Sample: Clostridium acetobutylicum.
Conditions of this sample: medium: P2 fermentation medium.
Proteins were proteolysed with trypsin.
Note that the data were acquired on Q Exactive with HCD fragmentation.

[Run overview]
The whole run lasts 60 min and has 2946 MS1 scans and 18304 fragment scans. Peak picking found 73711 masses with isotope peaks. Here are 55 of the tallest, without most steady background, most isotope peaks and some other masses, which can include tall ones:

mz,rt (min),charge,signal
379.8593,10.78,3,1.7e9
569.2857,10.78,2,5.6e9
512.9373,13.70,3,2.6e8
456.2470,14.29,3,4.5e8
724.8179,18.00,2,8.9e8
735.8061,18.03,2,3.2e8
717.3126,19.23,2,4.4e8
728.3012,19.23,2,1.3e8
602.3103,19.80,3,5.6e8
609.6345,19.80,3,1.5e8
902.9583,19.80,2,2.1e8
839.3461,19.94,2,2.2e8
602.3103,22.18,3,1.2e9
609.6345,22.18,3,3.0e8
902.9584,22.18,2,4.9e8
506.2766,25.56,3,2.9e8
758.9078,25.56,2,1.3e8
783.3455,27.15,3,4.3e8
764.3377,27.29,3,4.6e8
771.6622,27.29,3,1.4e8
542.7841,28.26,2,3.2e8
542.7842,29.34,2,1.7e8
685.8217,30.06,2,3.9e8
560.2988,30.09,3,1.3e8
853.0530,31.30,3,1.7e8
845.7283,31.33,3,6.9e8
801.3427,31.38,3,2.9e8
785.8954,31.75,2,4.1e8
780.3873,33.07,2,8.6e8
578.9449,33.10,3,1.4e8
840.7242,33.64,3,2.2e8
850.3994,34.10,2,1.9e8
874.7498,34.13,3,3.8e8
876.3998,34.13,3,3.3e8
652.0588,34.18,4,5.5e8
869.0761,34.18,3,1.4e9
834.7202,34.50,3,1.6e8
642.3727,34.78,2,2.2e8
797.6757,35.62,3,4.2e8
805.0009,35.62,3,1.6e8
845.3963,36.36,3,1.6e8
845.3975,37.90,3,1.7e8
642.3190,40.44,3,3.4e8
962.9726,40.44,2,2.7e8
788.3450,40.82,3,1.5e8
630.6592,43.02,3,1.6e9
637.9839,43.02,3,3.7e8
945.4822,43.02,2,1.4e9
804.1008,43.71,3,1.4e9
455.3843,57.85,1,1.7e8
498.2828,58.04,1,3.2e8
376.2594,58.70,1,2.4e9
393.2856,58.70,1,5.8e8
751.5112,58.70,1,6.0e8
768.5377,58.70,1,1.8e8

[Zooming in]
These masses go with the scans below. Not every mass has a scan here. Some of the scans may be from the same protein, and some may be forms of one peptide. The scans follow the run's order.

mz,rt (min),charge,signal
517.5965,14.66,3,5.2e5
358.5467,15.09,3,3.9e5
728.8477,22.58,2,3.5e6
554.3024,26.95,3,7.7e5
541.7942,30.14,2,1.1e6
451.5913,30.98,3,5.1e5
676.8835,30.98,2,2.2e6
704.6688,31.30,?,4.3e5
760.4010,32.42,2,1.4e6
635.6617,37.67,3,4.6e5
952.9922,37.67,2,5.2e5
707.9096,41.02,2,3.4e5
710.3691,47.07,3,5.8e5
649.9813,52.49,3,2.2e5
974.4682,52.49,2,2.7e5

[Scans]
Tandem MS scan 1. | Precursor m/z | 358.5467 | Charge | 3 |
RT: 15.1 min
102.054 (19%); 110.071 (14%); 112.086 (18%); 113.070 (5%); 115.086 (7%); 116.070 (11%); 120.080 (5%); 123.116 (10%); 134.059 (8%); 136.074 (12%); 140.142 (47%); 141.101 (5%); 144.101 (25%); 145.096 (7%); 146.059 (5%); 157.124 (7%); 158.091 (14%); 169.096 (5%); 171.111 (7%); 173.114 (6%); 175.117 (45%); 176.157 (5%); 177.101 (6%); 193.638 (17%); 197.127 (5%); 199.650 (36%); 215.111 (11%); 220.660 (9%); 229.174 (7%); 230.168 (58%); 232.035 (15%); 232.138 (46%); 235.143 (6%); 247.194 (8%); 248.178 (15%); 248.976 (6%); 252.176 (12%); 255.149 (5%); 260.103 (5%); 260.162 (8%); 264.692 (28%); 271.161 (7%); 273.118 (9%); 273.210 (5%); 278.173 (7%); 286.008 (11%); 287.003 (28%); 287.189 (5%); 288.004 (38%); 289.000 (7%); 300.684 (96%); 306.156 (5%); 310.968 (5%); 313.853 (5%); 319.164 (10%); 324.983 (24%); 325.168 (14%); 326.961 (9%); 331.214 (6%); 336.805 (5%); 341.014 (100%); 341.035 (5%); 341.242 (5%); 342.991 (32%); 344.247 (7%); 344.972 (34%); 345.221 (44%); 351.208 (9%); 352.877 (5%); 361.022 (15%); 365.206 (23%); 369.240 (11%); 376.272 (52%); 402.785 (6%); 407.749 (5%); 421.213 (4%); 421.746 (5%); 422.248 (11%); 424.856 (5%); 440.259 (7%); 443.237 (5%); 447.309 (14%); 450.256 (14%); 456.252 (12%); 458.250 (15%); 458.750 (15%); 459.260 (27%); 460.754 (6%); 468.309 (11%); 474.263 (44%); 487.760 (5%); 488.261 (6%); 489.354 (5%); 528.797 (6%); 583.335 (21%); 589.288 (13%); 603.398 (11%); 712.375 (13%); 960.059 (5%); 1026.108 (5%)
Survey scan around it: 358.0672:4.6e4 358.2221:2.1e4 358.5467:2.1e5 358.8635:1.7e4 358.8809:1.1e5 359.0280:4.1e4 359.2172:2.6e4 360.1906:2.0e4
Identified fragments: 300.684 (b3 2+), 230.168 (cleaved tag), 232.138 (y2), 175.117 (y1), 345.221 (y3), 474.263 (y4), 365.206 (b4 2+), 583.335 (b3-NH3), 102.054 (imm. E), 112.086 (imm. R-NH3), 193.638 (b1 2+), 158.091 (y1-NH3), 450.256 (b6 2+), 712.375 (b4-NH3), 589.288 (y5), 456.252 (y4-H2O), 215.111 (y2-NH3), 468.309 (b2-NH3), 173.114 (y3 2+), 421.746 (b5 2+)
Rank 1: [TMT6plex]-RVDELGR (confidence 0.95)

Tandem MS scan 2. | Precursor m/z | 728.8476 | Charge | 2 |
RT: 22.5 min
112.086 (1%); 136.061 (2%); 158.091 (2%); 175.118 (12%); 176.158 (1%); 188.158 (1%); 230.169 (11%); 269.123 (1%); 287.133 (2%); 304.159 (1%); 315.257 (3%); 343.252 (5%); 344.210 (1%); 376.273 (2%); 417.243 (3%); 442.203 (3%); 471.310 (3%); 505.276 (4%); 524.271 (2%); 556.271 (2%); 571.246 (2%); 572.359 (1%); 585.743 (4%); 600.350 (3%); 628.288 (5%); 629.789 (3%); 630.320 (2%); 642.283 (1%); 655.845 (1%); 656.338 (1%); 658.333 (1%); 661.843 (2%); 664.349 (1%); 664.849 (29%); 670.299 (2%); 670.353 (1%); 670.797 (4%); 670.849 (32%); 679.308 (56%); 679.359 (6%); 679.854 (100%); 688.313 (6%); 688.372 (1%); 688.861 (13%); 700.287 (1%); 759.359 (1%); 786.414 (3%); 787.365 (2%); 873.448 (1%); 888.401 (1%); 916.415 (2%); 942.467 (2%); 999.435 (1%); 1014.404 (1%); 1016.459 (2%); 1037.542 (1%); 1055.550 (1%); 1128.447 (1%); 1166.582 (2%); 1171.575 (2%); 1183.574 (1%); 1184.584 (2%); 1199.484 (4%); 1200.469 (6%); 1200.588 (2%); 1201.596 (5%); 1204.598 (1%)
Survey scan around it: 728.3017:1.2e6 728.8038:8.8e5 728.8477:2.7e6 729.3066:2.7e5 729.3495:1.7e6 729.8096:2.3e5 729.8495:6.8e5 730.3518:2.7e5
Identified fragments: 679.854 (prec-H3PO4 2+), 175.118 (y1), 230.169 (cleaved tag), 343.252 (b1), 786.414 (b5), 315.257 (a1), 600.350 (b3), 417.243 (y3), 471.310 (b2), 1184.584 (b9-H3PO4), 942.467 (b7-H3PO4), 630.320 (y6-H3PO4), 1016.459 (y9-H3PO4), 287.133 (y2-NH3), 158.091 (y1-NH3), 112.086 (imm. R-NH3), 888.401 (y8-H3PO4), 759.359 (y7-H3PO4), 304.159 (y2), 572.359 (a3), 873.448 (b6), 1055.550 (b8-H3PO4)
Rank 1: [TMT6plex]-LQEEGSS[Phospho]LER (confidence 0.90) / [TMT6plex]-LQEEGS[Phospho]SLER (confidence 0.05)
The site of the modification is ambiguous.

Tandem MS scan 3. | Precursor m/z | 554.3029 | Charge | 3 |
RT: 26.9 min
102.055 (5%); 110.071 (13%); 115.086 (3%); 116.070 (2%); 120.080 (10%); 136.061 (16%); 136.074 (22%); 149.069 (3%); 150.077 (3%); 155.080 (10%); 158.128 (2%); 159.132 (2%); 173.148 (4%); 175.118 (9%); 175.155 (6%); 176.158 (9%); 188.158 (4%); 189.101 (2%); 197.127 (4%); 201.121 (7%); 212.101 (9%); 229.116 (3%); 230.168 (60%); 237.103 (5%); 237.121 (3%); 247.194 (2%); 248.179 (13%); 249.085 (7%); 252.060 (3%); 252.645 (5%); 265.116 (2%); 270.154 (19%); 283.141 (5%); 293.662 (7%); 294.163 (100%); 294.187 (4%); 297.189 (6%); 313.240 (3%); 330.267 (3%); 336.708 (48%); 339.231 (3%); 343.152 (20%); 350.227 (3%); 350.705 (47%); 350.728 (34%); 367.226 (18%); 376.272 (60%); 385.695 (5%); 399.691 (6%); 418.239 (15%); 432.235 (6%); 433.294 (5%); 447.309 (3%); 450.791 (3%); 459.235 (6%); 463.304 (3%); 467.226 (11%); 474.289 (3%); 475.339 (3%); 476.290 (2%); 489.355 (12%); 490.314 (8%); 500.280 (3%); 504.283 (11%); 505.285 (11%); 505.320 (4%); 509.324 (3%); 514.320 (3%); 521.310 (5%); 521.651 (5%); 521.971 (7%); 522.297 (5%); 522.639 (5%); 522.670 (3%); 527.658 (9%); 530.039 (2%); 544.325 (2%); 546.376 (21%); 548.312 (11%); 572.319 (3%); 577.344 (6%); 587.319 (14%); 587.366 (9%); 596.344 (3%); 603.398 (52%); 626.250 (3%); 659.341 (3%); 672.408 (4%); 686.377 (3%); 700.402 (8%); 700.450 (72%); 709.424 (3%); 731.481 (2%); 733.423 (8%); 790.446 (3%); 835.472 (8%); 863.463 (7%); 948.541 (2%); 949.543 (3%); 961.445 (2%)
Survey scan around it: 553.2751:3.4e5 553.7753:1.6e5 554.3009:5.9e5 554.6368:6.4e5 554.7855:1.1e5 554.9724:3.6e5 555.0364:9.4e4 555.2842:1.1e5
Identified fragments: 294.163 (b3-H3PO4 2+), 700.450 (y5), 230.168 (cleaved tag), 376.272 (y1), 603.398 (y4), 350.705 (b4-H3PO4 2+), 350.728 (y5 2+), 136.074 (imm. Y), 546.376 (y3), 343.152 (b3 2+), 367.226 (b1), 587.319 (b3-H3PO4), 110.071 (imm. H), 489.355 (y2), 504.283 (b2), 155.080 (internal-PG), 212.101 (internal-PGG), 700.402 (b4-H3PO4), 863.463 (b5-H3PO4), 399.691 (b4 2+), 432.235 (b5-H3PO4 2+), 252.645 (b2 2+), 339.231 (a1), 476.290 (a2), 961.445 (b5)
Rank 1: [TMT6plex]-HHT[Phospho]LYPGGLK[TMT6plex] (confidence 0.99)

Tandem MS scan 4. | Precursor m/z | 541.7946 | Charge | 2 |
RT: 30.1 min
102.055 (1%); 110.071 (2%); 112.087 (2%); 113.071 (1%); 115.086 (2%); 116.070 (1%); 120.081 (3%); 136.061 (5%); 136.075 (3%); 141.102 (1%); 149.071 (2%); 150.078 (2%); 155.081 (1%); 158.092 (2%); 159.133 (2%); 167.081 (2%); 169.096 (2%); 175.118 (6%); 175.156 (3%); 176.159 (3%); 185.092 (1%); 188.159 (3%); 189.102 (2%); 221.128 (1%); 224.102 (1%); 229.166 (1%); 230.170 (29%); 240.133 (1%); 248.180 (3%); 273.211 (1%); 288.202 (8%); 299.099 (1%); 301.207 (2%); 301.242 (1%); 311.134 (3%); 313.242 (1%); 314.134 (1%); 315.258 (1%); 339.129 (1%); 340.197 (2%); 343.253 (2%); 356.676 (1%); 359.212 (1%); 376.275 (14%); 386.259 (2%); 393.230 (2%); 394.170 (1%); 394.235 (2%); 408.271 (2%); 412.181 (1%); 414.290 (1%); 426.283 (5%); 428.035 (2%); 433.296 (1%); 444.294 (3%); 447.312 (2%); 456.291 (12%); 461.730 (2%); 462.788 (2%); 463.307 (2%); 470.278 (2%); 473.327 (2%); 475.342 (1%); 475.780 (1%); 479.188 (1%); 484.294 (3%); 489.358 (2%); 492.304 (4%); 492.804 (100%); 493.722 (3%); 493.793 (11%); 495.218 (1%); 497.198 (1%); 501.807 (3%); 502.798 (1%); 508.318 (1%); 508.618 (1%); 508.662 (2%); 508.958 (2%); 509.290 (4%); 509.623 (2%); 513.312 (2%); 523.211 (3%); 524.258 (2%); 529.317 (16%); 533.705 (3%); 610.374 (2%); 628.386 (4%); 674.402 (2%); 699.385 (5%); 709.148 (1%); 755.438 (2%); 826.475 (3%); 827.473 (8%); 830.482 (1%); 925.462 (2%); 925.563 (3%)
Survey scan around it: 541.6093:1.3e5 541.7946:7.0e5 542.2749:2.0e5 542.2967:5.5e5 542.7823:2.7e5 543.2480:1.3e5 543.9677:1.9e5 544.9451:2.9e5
Identified fragments: 492.804 (prec-H3PO4 2+), 230.170 (cleaved tag), 529.317 (b3), 456.291 (y4-H3PO4), 175.118 (y1), 628.386 (b4), 301.207 (b1), 158.092 (y1-NH3), 112.087 (imm. R-NH3), 610.374 (b4-H2O), 273.211 (a1), 414.290 (b2)
Rank 1: [TMT6plex]-ALDVIS[Phospho]R (confidence 0.50)

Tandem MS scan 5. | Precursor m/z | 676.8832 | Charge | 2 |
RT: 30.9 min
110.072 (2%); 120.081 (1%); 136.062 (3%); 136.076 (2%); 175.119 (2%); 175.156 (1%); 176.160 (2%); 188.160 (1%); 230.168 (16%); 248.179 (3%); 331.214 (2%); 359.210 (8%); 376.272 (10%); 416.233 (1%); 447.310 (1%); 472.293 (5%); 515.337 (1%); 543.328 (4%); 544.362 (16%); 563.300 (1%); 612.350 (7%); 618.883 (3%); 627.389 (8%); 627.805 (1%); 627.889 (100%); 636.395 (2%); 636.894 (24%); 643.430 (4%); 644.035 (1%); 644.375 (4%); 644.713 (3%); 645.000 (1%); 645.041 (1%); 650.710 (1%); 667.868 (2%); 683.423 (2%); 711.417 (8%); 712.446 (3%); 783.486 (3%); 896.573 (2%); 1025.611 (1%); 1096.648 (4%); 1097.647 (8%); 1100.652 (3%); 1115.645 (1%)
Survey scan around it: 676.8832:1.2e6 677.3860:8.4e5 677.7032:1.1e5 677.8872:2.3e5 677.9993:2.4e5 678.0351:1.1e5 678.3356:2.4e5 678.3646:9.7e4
Identified fragments: 627.889 (prec-H3PO4 2+), 230.168 (cleaved tag), 544.362 (y3), 376.272 (y1), 359.210 (b1), 711.417 (b5-H3PO4), 612.350 (b4-H3PO4), 472.293 (b2), 643.430 (y4), 543.328 (b3), 712.446 (y5-H3PO4), 783.486 (y6-H3PO4), 331.214 (a1), 896.573 (y7-H3PO4), 667.868 (prec-H2O 2+), 447.310 (y2), 515.337 (a3)
Rank 1: [TMT6plex]-ELAS[Phospho]VPAK[TMT6plex] (confidence 0.99)

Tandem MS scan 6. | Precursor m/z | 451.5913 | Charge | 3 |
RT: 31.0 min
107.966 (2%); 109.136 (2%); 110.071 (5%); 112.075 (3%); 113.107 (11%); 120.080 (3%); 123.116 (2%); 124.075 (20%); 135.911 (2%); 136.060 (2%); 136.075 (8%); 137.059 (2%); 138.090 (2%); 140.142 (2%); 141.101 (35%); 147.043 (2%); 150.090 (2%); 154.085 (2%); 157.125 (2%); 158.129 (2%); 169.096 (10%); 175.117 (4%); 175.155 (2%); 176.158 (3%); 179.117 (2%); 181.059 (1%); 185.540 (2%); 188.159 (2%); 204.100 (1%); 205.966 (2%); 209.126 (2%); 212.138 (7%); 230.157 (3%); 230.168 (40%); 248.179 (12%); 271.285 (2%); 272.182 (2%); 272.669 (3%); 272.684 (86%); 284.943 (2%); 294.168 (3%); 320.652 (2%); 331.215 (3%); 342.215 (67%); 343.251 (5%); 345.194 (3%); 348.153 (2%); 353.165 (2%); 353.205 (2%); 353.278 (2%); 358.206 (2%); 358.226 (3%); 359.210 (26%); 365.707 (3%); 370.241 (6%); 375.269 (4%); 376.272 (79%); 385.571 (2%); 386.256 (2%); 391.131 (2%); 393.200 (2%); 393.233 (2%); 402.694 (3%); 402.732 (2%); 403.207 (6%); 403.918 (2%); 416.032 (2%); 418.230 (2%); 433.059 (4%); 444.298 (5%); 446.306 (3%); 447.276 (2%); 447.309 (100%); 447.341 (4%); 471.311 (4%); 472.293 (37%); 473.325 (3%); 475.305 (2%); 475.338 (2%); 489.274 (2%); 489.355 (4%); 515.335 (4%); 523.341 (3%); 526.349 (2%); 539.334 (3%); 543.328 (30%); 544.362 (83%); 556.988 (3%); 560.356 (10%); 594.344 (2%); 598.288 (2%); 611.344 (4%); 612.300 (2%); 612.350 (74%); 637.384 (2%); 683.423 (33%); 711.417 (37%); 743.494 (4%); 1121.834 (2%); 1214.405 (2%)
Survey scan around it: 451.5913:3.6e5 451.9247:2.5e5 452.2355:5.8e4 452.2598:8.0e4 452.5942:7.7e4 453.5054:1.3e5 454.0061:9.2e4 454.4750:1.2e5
Same neutral mass as scan 5, at another charge and at about the same time. The peaks in common include scan 5's b1, b2, b3, y1, y2 and y3.
Identified fragments: 447.309 (y2), 272.684 (y3 2+), 544.362 (y3), 376.272 (y1), 612.350 (b4-H3PO4), 230.168 (cleaved tag), 472.293 (b2), 711.417 (b5-H3PO4), 141.101 (internal-PA-CO), 543.328 (b3), 359.210 (b1), 169.096 (internal-PA), 444.298 (a2), 515.335 (a3), 331.215 (a1), 526.349 (y3-H2O)
Rank 1: [TMT6plex]-ELAS[Phospho]VPAK[TMT6plex] (confidence 0.99)

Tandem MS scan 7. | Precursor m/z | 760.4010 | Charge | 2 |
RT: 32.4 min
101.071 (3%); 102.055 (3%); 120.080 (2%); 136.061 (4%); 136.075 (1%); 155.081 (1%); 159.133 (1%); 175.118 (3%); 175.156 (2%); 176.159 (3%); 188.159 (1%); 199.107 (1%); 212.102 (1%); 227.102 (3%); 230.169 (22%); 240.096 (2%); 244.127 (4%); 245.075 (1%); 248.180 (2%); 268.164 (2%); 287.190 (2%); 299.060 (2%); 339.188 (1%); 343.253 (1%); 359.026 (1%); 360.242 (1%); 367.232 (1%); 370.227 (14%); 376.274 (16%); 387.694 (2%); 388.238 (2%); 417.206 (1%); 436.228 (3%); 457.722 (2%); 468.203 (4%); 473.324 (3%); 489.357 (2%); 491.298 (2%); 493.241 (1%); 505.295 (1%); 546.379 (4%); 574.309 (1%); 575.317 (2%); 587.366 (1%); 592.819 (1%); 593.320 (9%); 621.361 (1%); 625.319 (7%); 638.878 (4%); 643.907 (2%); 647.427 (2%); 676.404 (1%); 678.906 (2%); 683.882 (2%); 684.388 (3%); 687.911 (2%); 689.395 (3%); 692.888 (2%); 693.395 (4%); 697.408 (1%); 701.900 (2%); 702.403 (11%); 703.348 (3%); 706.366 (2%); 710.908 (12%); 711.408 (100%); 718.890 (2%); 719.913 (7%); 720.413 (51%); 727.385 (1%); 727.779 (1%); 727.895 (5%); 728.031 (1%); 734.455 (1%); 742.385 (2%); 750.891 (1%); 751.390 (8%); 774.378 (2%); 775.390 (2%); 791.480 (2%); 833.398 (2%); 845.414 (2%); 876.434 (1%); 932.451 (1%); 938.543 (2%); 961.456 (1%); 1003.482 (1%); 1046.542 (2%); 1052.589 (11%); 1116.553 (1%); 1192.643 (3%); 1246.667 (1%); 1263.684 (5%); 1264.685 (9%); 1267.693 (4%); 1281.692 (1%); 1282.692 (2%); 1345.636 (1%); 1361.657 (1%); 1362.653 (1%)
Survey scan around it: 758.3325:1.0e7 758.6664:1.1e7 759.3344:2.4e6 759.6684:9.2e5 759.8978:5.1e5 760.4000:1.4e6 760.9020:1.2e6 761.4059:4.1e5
Identified fragments: 711.408 (prec-H3PO4 2+), 230.169 (cleaved tag), 376.274 (y1), 370.227 (b2-H3PO4), 1052.589 (y9), 751.390 (prec-H2O 2+), 468.203 (b2), 546.379 (y3), 791.480 (y6), 287.190 (b1), 120.080 (imm. F), 647.427 (y4), 775.390 (b7-H3PO4), 1046.542 (b10-H3PO4), 489.357 (y2), 938.543 (y7), 876.434 (b8-H3PO4), 734.455 (y5)
Rank 1: [TMT6plex]-GT[Phospho]GGFGSTGLK[TMT6plex] (confidence 0.99)

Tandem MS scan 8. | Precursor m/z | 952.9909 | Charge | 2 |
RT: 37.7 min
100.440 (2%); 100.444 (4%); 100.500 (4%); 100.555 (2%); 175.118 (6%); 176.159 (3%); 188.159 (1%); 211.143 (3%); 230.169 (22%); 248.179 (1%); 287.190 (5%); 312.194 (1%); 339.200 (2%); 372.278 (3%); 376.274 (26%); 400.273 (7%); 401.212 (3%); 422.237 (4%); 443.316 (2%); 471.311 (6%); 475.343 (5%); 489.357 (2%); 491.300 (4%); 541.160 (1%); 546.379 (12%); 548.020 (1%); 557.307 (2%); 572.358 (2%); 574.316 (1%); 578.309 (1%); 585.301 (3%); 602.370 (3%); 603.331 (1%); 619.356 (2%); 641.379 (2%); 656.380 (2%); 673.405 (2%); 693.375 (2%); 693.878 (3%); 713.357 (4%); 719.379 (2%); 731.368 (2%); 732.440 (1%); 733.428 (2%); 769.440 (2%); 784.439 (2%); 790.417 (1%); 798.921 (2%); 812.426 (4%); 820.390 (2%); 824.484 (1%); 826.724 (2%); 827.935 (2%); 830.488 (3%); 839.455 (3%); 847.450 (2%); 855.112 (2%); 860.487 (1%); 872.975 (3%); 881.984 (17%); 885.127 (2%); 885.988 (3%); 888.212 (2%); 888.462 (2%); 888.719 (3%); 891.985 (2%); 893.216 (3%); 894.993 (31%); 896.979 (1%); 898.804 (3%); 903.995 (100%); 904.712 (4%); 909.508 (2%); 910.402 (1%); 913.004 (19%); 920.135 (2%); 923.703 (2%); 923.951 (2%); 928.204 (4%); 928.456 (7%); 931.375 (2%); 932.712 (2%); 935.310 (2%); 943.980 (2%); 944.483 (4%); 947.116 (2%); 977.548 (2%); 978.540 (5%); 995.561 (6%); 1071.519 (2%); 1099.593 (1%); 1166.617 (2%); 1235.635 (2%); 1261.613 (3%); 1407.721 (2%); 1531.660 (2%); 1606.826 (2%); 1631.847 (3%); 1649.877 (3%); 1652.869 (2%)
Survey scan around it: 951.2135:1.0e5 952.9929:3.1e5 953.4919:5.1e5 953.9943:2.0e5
Identified fragments: 903.995 (prec-H3PO4 2+), 376.274 (y1), 230.169 (cleaved tag), 546.379 (y3), 400.273 (b2), 471.311 (b3), 475.343 (y2), 287.190 (b1), 944.483 (prec-NH3 2+), 1261.613 (b10-H3PO4), 372.278 (a2), 572.358 (b4), 769.440 (b6-H3PO4), 943.980 (prec-H2O 2+), 443.316 (a3), 641.379 (b5-H3PO4), 1166.617 (y8), 1235.635 (y9-H3PO4), 1407.721 (y11-H3PO4)
Rank 1: [TMT6plex]-GIATS[Phospho]QETFDAVK[TMT6plex] (confidence 0.95)

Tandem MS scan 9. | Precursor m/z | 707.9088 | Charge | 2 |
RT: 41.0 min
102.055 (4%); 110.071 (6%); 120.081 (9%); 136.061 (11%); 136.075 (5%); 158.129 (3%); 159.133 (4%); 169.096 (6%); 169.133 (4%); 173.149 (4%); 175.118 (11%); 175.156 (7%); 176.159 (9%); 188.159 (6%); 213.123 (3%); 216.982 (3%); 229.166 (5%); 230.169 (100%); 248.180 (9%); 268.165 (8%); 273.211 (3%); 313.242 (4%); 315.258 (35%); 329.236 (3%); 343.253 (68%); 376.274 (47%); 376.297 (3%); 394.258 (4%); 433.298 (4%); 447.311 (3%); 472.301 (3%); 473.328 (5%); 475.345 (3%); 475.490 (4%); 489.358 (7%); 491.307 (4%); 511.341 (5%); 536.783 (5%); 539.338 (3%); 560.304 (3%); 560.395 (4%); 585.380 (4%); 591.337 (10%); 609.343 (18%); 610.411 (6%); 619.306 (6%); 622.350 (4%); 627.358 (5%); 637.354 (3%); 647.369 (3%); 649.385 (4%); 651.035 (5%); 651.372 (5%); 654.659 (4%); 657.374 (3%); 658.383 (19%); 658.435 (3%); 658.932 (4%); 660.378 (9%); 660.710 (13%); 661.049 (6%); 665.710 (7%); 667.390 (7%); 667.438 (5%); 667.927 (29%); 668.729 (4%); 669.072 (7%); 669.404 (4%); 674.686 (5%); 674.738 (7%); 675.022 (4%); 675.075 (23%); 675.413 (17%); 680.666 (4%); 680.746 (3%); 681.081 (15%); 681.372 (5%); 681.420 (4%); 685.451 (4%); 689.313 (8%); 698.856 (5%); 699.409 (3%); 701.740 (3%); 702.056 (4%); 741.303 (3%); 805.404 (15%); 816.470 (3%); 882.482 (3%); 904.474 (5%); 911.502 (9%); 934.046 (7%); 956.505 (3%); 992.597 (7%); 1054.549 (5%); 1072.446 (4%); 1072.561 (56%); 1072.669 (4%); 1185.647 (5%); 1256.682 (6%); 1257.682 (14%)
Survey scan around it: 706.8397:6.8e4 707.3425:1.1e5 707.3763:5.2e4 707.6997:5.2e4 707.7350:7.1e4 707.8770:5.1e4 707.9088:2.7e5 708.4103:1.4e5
Identified fragments: 230.169 (cleaved tag), 343.253 (b1), 1072.561 (y7), 376.274 (y1), 315.258 (a1), 805.404 (y4), 689.313 (y3-NH3), 268.165 (internal-PAV), 619.306 (y2), 610.411 (b4), 511.341 (b3), 1054.549 (y7-H2O), 136.075 (imm. Y), 536.783 (y7 2+), 904.474 (y5)
Rank 1: [TMT6plex]-LPAVVSY[Phospho]K[TMT6plex] (confidence 0.95)

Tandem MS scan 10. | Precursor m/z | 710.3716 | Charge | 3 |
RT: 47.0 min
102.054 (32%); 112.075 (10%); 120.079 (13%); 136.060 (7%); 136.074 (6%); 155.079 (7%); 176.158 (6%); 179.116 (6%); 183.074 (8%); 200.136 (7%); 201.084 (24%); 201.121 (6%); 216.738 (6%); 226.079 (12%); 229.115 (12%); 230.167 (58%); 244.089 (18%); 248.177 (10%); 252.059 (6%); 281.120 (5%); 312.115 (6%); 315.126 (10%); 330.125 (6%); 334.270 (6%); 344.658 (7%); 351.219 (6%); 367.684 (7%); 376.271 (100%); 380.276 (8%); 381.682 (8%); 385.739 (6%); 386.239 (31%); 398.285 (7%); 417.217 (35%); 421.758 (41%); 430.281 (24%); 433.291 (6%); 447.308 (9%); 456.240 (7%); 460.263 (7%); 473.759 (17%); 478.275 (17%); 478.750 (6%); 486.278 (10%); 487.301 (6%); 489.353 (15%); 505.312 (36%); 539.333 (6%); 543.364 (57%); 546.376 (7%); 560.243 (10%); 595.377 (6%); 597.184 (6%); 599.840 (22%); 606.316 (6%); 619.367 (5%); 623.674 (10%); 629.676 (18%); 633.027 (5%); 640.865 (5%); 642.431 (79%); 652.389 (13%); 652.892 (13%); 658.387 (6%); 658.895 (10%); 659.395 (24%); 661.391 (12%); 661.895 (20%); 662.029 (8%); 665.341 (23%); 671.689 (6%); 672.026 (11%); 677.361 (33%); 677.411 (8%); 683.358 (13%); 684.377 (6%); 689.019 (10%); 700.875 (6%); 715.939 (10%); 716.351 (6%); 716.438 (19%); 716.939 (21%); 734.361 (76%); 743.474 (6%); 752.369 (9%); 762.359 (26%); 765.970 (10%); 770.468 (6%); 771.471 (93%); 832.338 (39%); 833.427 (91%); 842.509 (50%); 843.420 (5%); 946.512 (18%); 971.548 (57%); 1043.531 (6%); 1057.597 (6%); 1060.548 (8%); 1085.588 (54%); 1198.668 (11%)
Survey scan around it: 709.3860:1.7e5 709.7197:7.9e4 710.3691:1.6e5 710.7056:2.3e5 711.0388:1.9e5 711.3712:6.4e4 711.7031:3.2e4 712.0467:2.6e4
Identified fragments: 376.271 (y1), 771.471 (b5), 833.427 (y5-H3PO4), 642.431 (b4), 734.361 (y4-H3PO4), 230.167 (cleaved tag), 971.548 (b7), 543.364 (b3), 1085.588 (b8), 842.509 (b6), 832.338 (y4), 505.312 (y2), 417.217 (y5-H3PO4 2+), 102.054 (imm. E), 430.281 (b2), 201.084 (internal-EA), 665.341 (y3), 946.512 (y6-H3PO4), 244.089 (internal-EN), 473.759 (y6-H3PO4 2+), 226.079 (internal-EN-H2O), 229.115 (internal-VE), 1198.668 (b9), 315.126 (internal-AEN), 183.074 (internal-EA-H2O), 1060.548 (y7-H3PO4), 456.240 (internal-ENLV), 367.684 (y4-H3PO4 2+), 487.301 (y2-H2O), 312.115 (internal-EAE-H2O), 1057.597 (a8), 201.121 (internal-VE-CO), 743.474 (a5), 330.125 (internal-EAE)
Rank 1: [TMT6plex]-TVIVEAENLVS[Phospho]C[Carbamidomethyl]EK[TMT6plex] (confidence 0.99)

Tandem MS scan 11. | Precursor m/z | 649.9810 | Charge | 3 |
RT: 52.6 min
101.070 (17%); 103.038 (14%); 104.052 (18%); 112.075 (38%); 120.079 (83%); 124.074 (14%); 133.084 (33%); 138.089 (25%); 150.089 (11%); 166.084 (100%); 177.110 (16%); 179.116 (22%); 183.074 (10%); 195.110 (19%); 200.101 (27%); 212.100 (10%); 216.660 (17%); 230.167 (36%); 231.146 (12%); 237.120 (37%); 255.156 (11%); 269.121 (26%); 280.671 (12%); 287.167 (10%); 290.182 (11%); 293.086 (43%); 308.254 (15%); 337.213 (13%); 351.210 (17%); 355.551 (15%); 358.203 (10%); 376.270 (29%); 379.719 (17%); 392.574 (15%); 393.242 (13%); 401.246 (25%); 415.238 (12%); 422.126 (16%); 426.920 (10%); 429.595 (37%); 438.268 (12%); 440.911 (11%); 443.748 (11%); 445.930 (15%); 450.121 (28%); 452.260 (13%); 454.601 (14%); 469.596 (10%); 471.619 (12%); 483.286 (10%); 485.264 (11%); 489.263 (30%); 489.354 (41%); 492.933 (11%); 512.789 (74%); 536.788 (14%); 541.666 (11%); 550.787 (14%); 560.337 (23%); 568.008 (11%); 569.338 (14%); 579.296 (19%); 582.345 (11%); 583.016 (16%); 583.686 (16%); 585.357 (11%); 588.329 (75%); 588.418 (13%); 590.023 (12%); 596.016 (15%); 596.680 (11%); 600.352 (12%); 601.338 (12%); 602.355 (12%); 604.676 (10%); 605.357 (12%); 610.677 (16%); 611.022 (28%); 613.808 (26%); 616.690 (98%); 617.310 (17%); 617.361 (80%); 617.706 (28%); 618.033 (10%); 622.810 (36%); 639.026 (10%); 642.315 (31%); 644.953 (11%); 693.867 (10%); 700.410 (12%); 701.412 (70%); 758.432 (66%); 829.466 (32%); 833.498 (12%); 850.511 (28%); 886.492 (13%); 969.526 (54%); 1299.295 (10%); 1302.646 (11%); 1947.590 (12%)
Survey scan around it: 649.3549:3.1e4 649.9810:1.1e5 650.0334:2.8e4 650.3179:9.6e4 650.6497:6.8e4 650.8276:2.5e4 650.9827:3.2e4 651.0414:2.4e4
Identified fragments: 166.084 (y1), 120.079 (imm. F), 588.329 (b3), 701.412 (b4), 758.432 (b5), 969.526 (b8-H3PO4), 237.120 (y2), 230.167 (cleaved tag), 829.466 (b6), 489.263 (b2), 560.337 (a3), 104.052 (imm. M), 617.310 (prec-H3PO4 3+), 101.070 (imm. Q), 886.492 (b7)
Rank 1: [TMT6plex]-VC[Carbamidomethyl]VIGAGT[Phospho]MGSGIAQAF (confidence 0.98)

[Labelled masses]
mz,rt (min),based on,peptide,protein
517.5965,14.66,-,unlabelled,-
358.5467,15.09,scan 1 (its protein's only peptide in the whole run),[TMT6plex]-RVDELGR,abrB (rests on one peptide)
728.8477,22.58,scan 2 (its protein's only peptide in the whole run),[TMT6plex]-LQEEGSS[Phospho]LER (site uncertain),ABC transporter ATP-binding protein (Q97MD0) (rests on one peptide)
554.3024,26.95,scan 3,[TMT6plex]-HHT[Phospho]LYPGGLK[TMT6plex],rplM
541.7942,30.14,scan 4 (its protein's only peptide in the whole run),[TMT6plex]-ALDVIS[Phospho]R (only a guess),"coaBC, if the peptide is right (rests on one peptide)"
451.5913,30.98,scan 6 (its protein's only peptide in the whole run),[TMT6plex]-ELAS[Phospho]VPAK[TMT6plex],rplJ (rests on one peptide)
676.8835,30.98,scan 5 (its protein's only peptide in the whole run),[TMT6plex]-ELAS[Phospho]VPAK[TMT6plex],rplJ (rests on one peptide)
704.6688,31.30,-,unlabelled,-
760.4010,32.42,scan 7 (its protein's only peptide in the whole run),[TMT6plex]-GT[Phospho]GGFGSTGLK[TMT6plex],dut (rests on one peptide)
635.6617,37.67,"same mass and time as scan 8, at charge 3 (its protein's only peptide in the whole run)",[TMT6plex]-GIATS[Phospho]QETFDAVK[TMT6plex],hbd (rests on one peptide)
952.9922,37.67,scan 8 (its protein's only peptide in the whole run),[TMT6plex]-GIATS[Phospho]QETFDAVK[TMT6plex],hbd (rests on one peptide)
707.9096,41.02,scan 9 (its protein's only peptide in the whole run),[TMT6plex]-LPAVVSY[Phospho]K[TMT6plex],hisH (rests on one peptide)
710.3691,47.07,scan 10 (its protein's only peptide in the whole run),[TMT6plex]-TVIVEAENLVS[Phospho]C[Carbamidomethyl]EK[TMT6plex],ctfA (rests on one peptide)
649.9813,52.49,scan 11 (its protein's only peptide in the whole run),[TMT6plex]-VC[Carbamidomethyl]VIGAGT[Phospho]MGSGIAQAF,hbd (rests on one peptide)
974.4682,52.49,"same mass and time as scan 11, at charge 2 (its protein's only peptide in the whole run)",[TMT6plex]-VC[Carbamidomethyl]VIGAGT[Phospho]MGSGIAQAF,hbd (rests on one peptide)

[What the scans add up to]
- Scans 8 and 11: 2 peptides of 3-hydroxybutyryl-CoA dehydrogenase (hbd, P52041). These scans cover residues 4-20 and 154-166 of its 282 residues.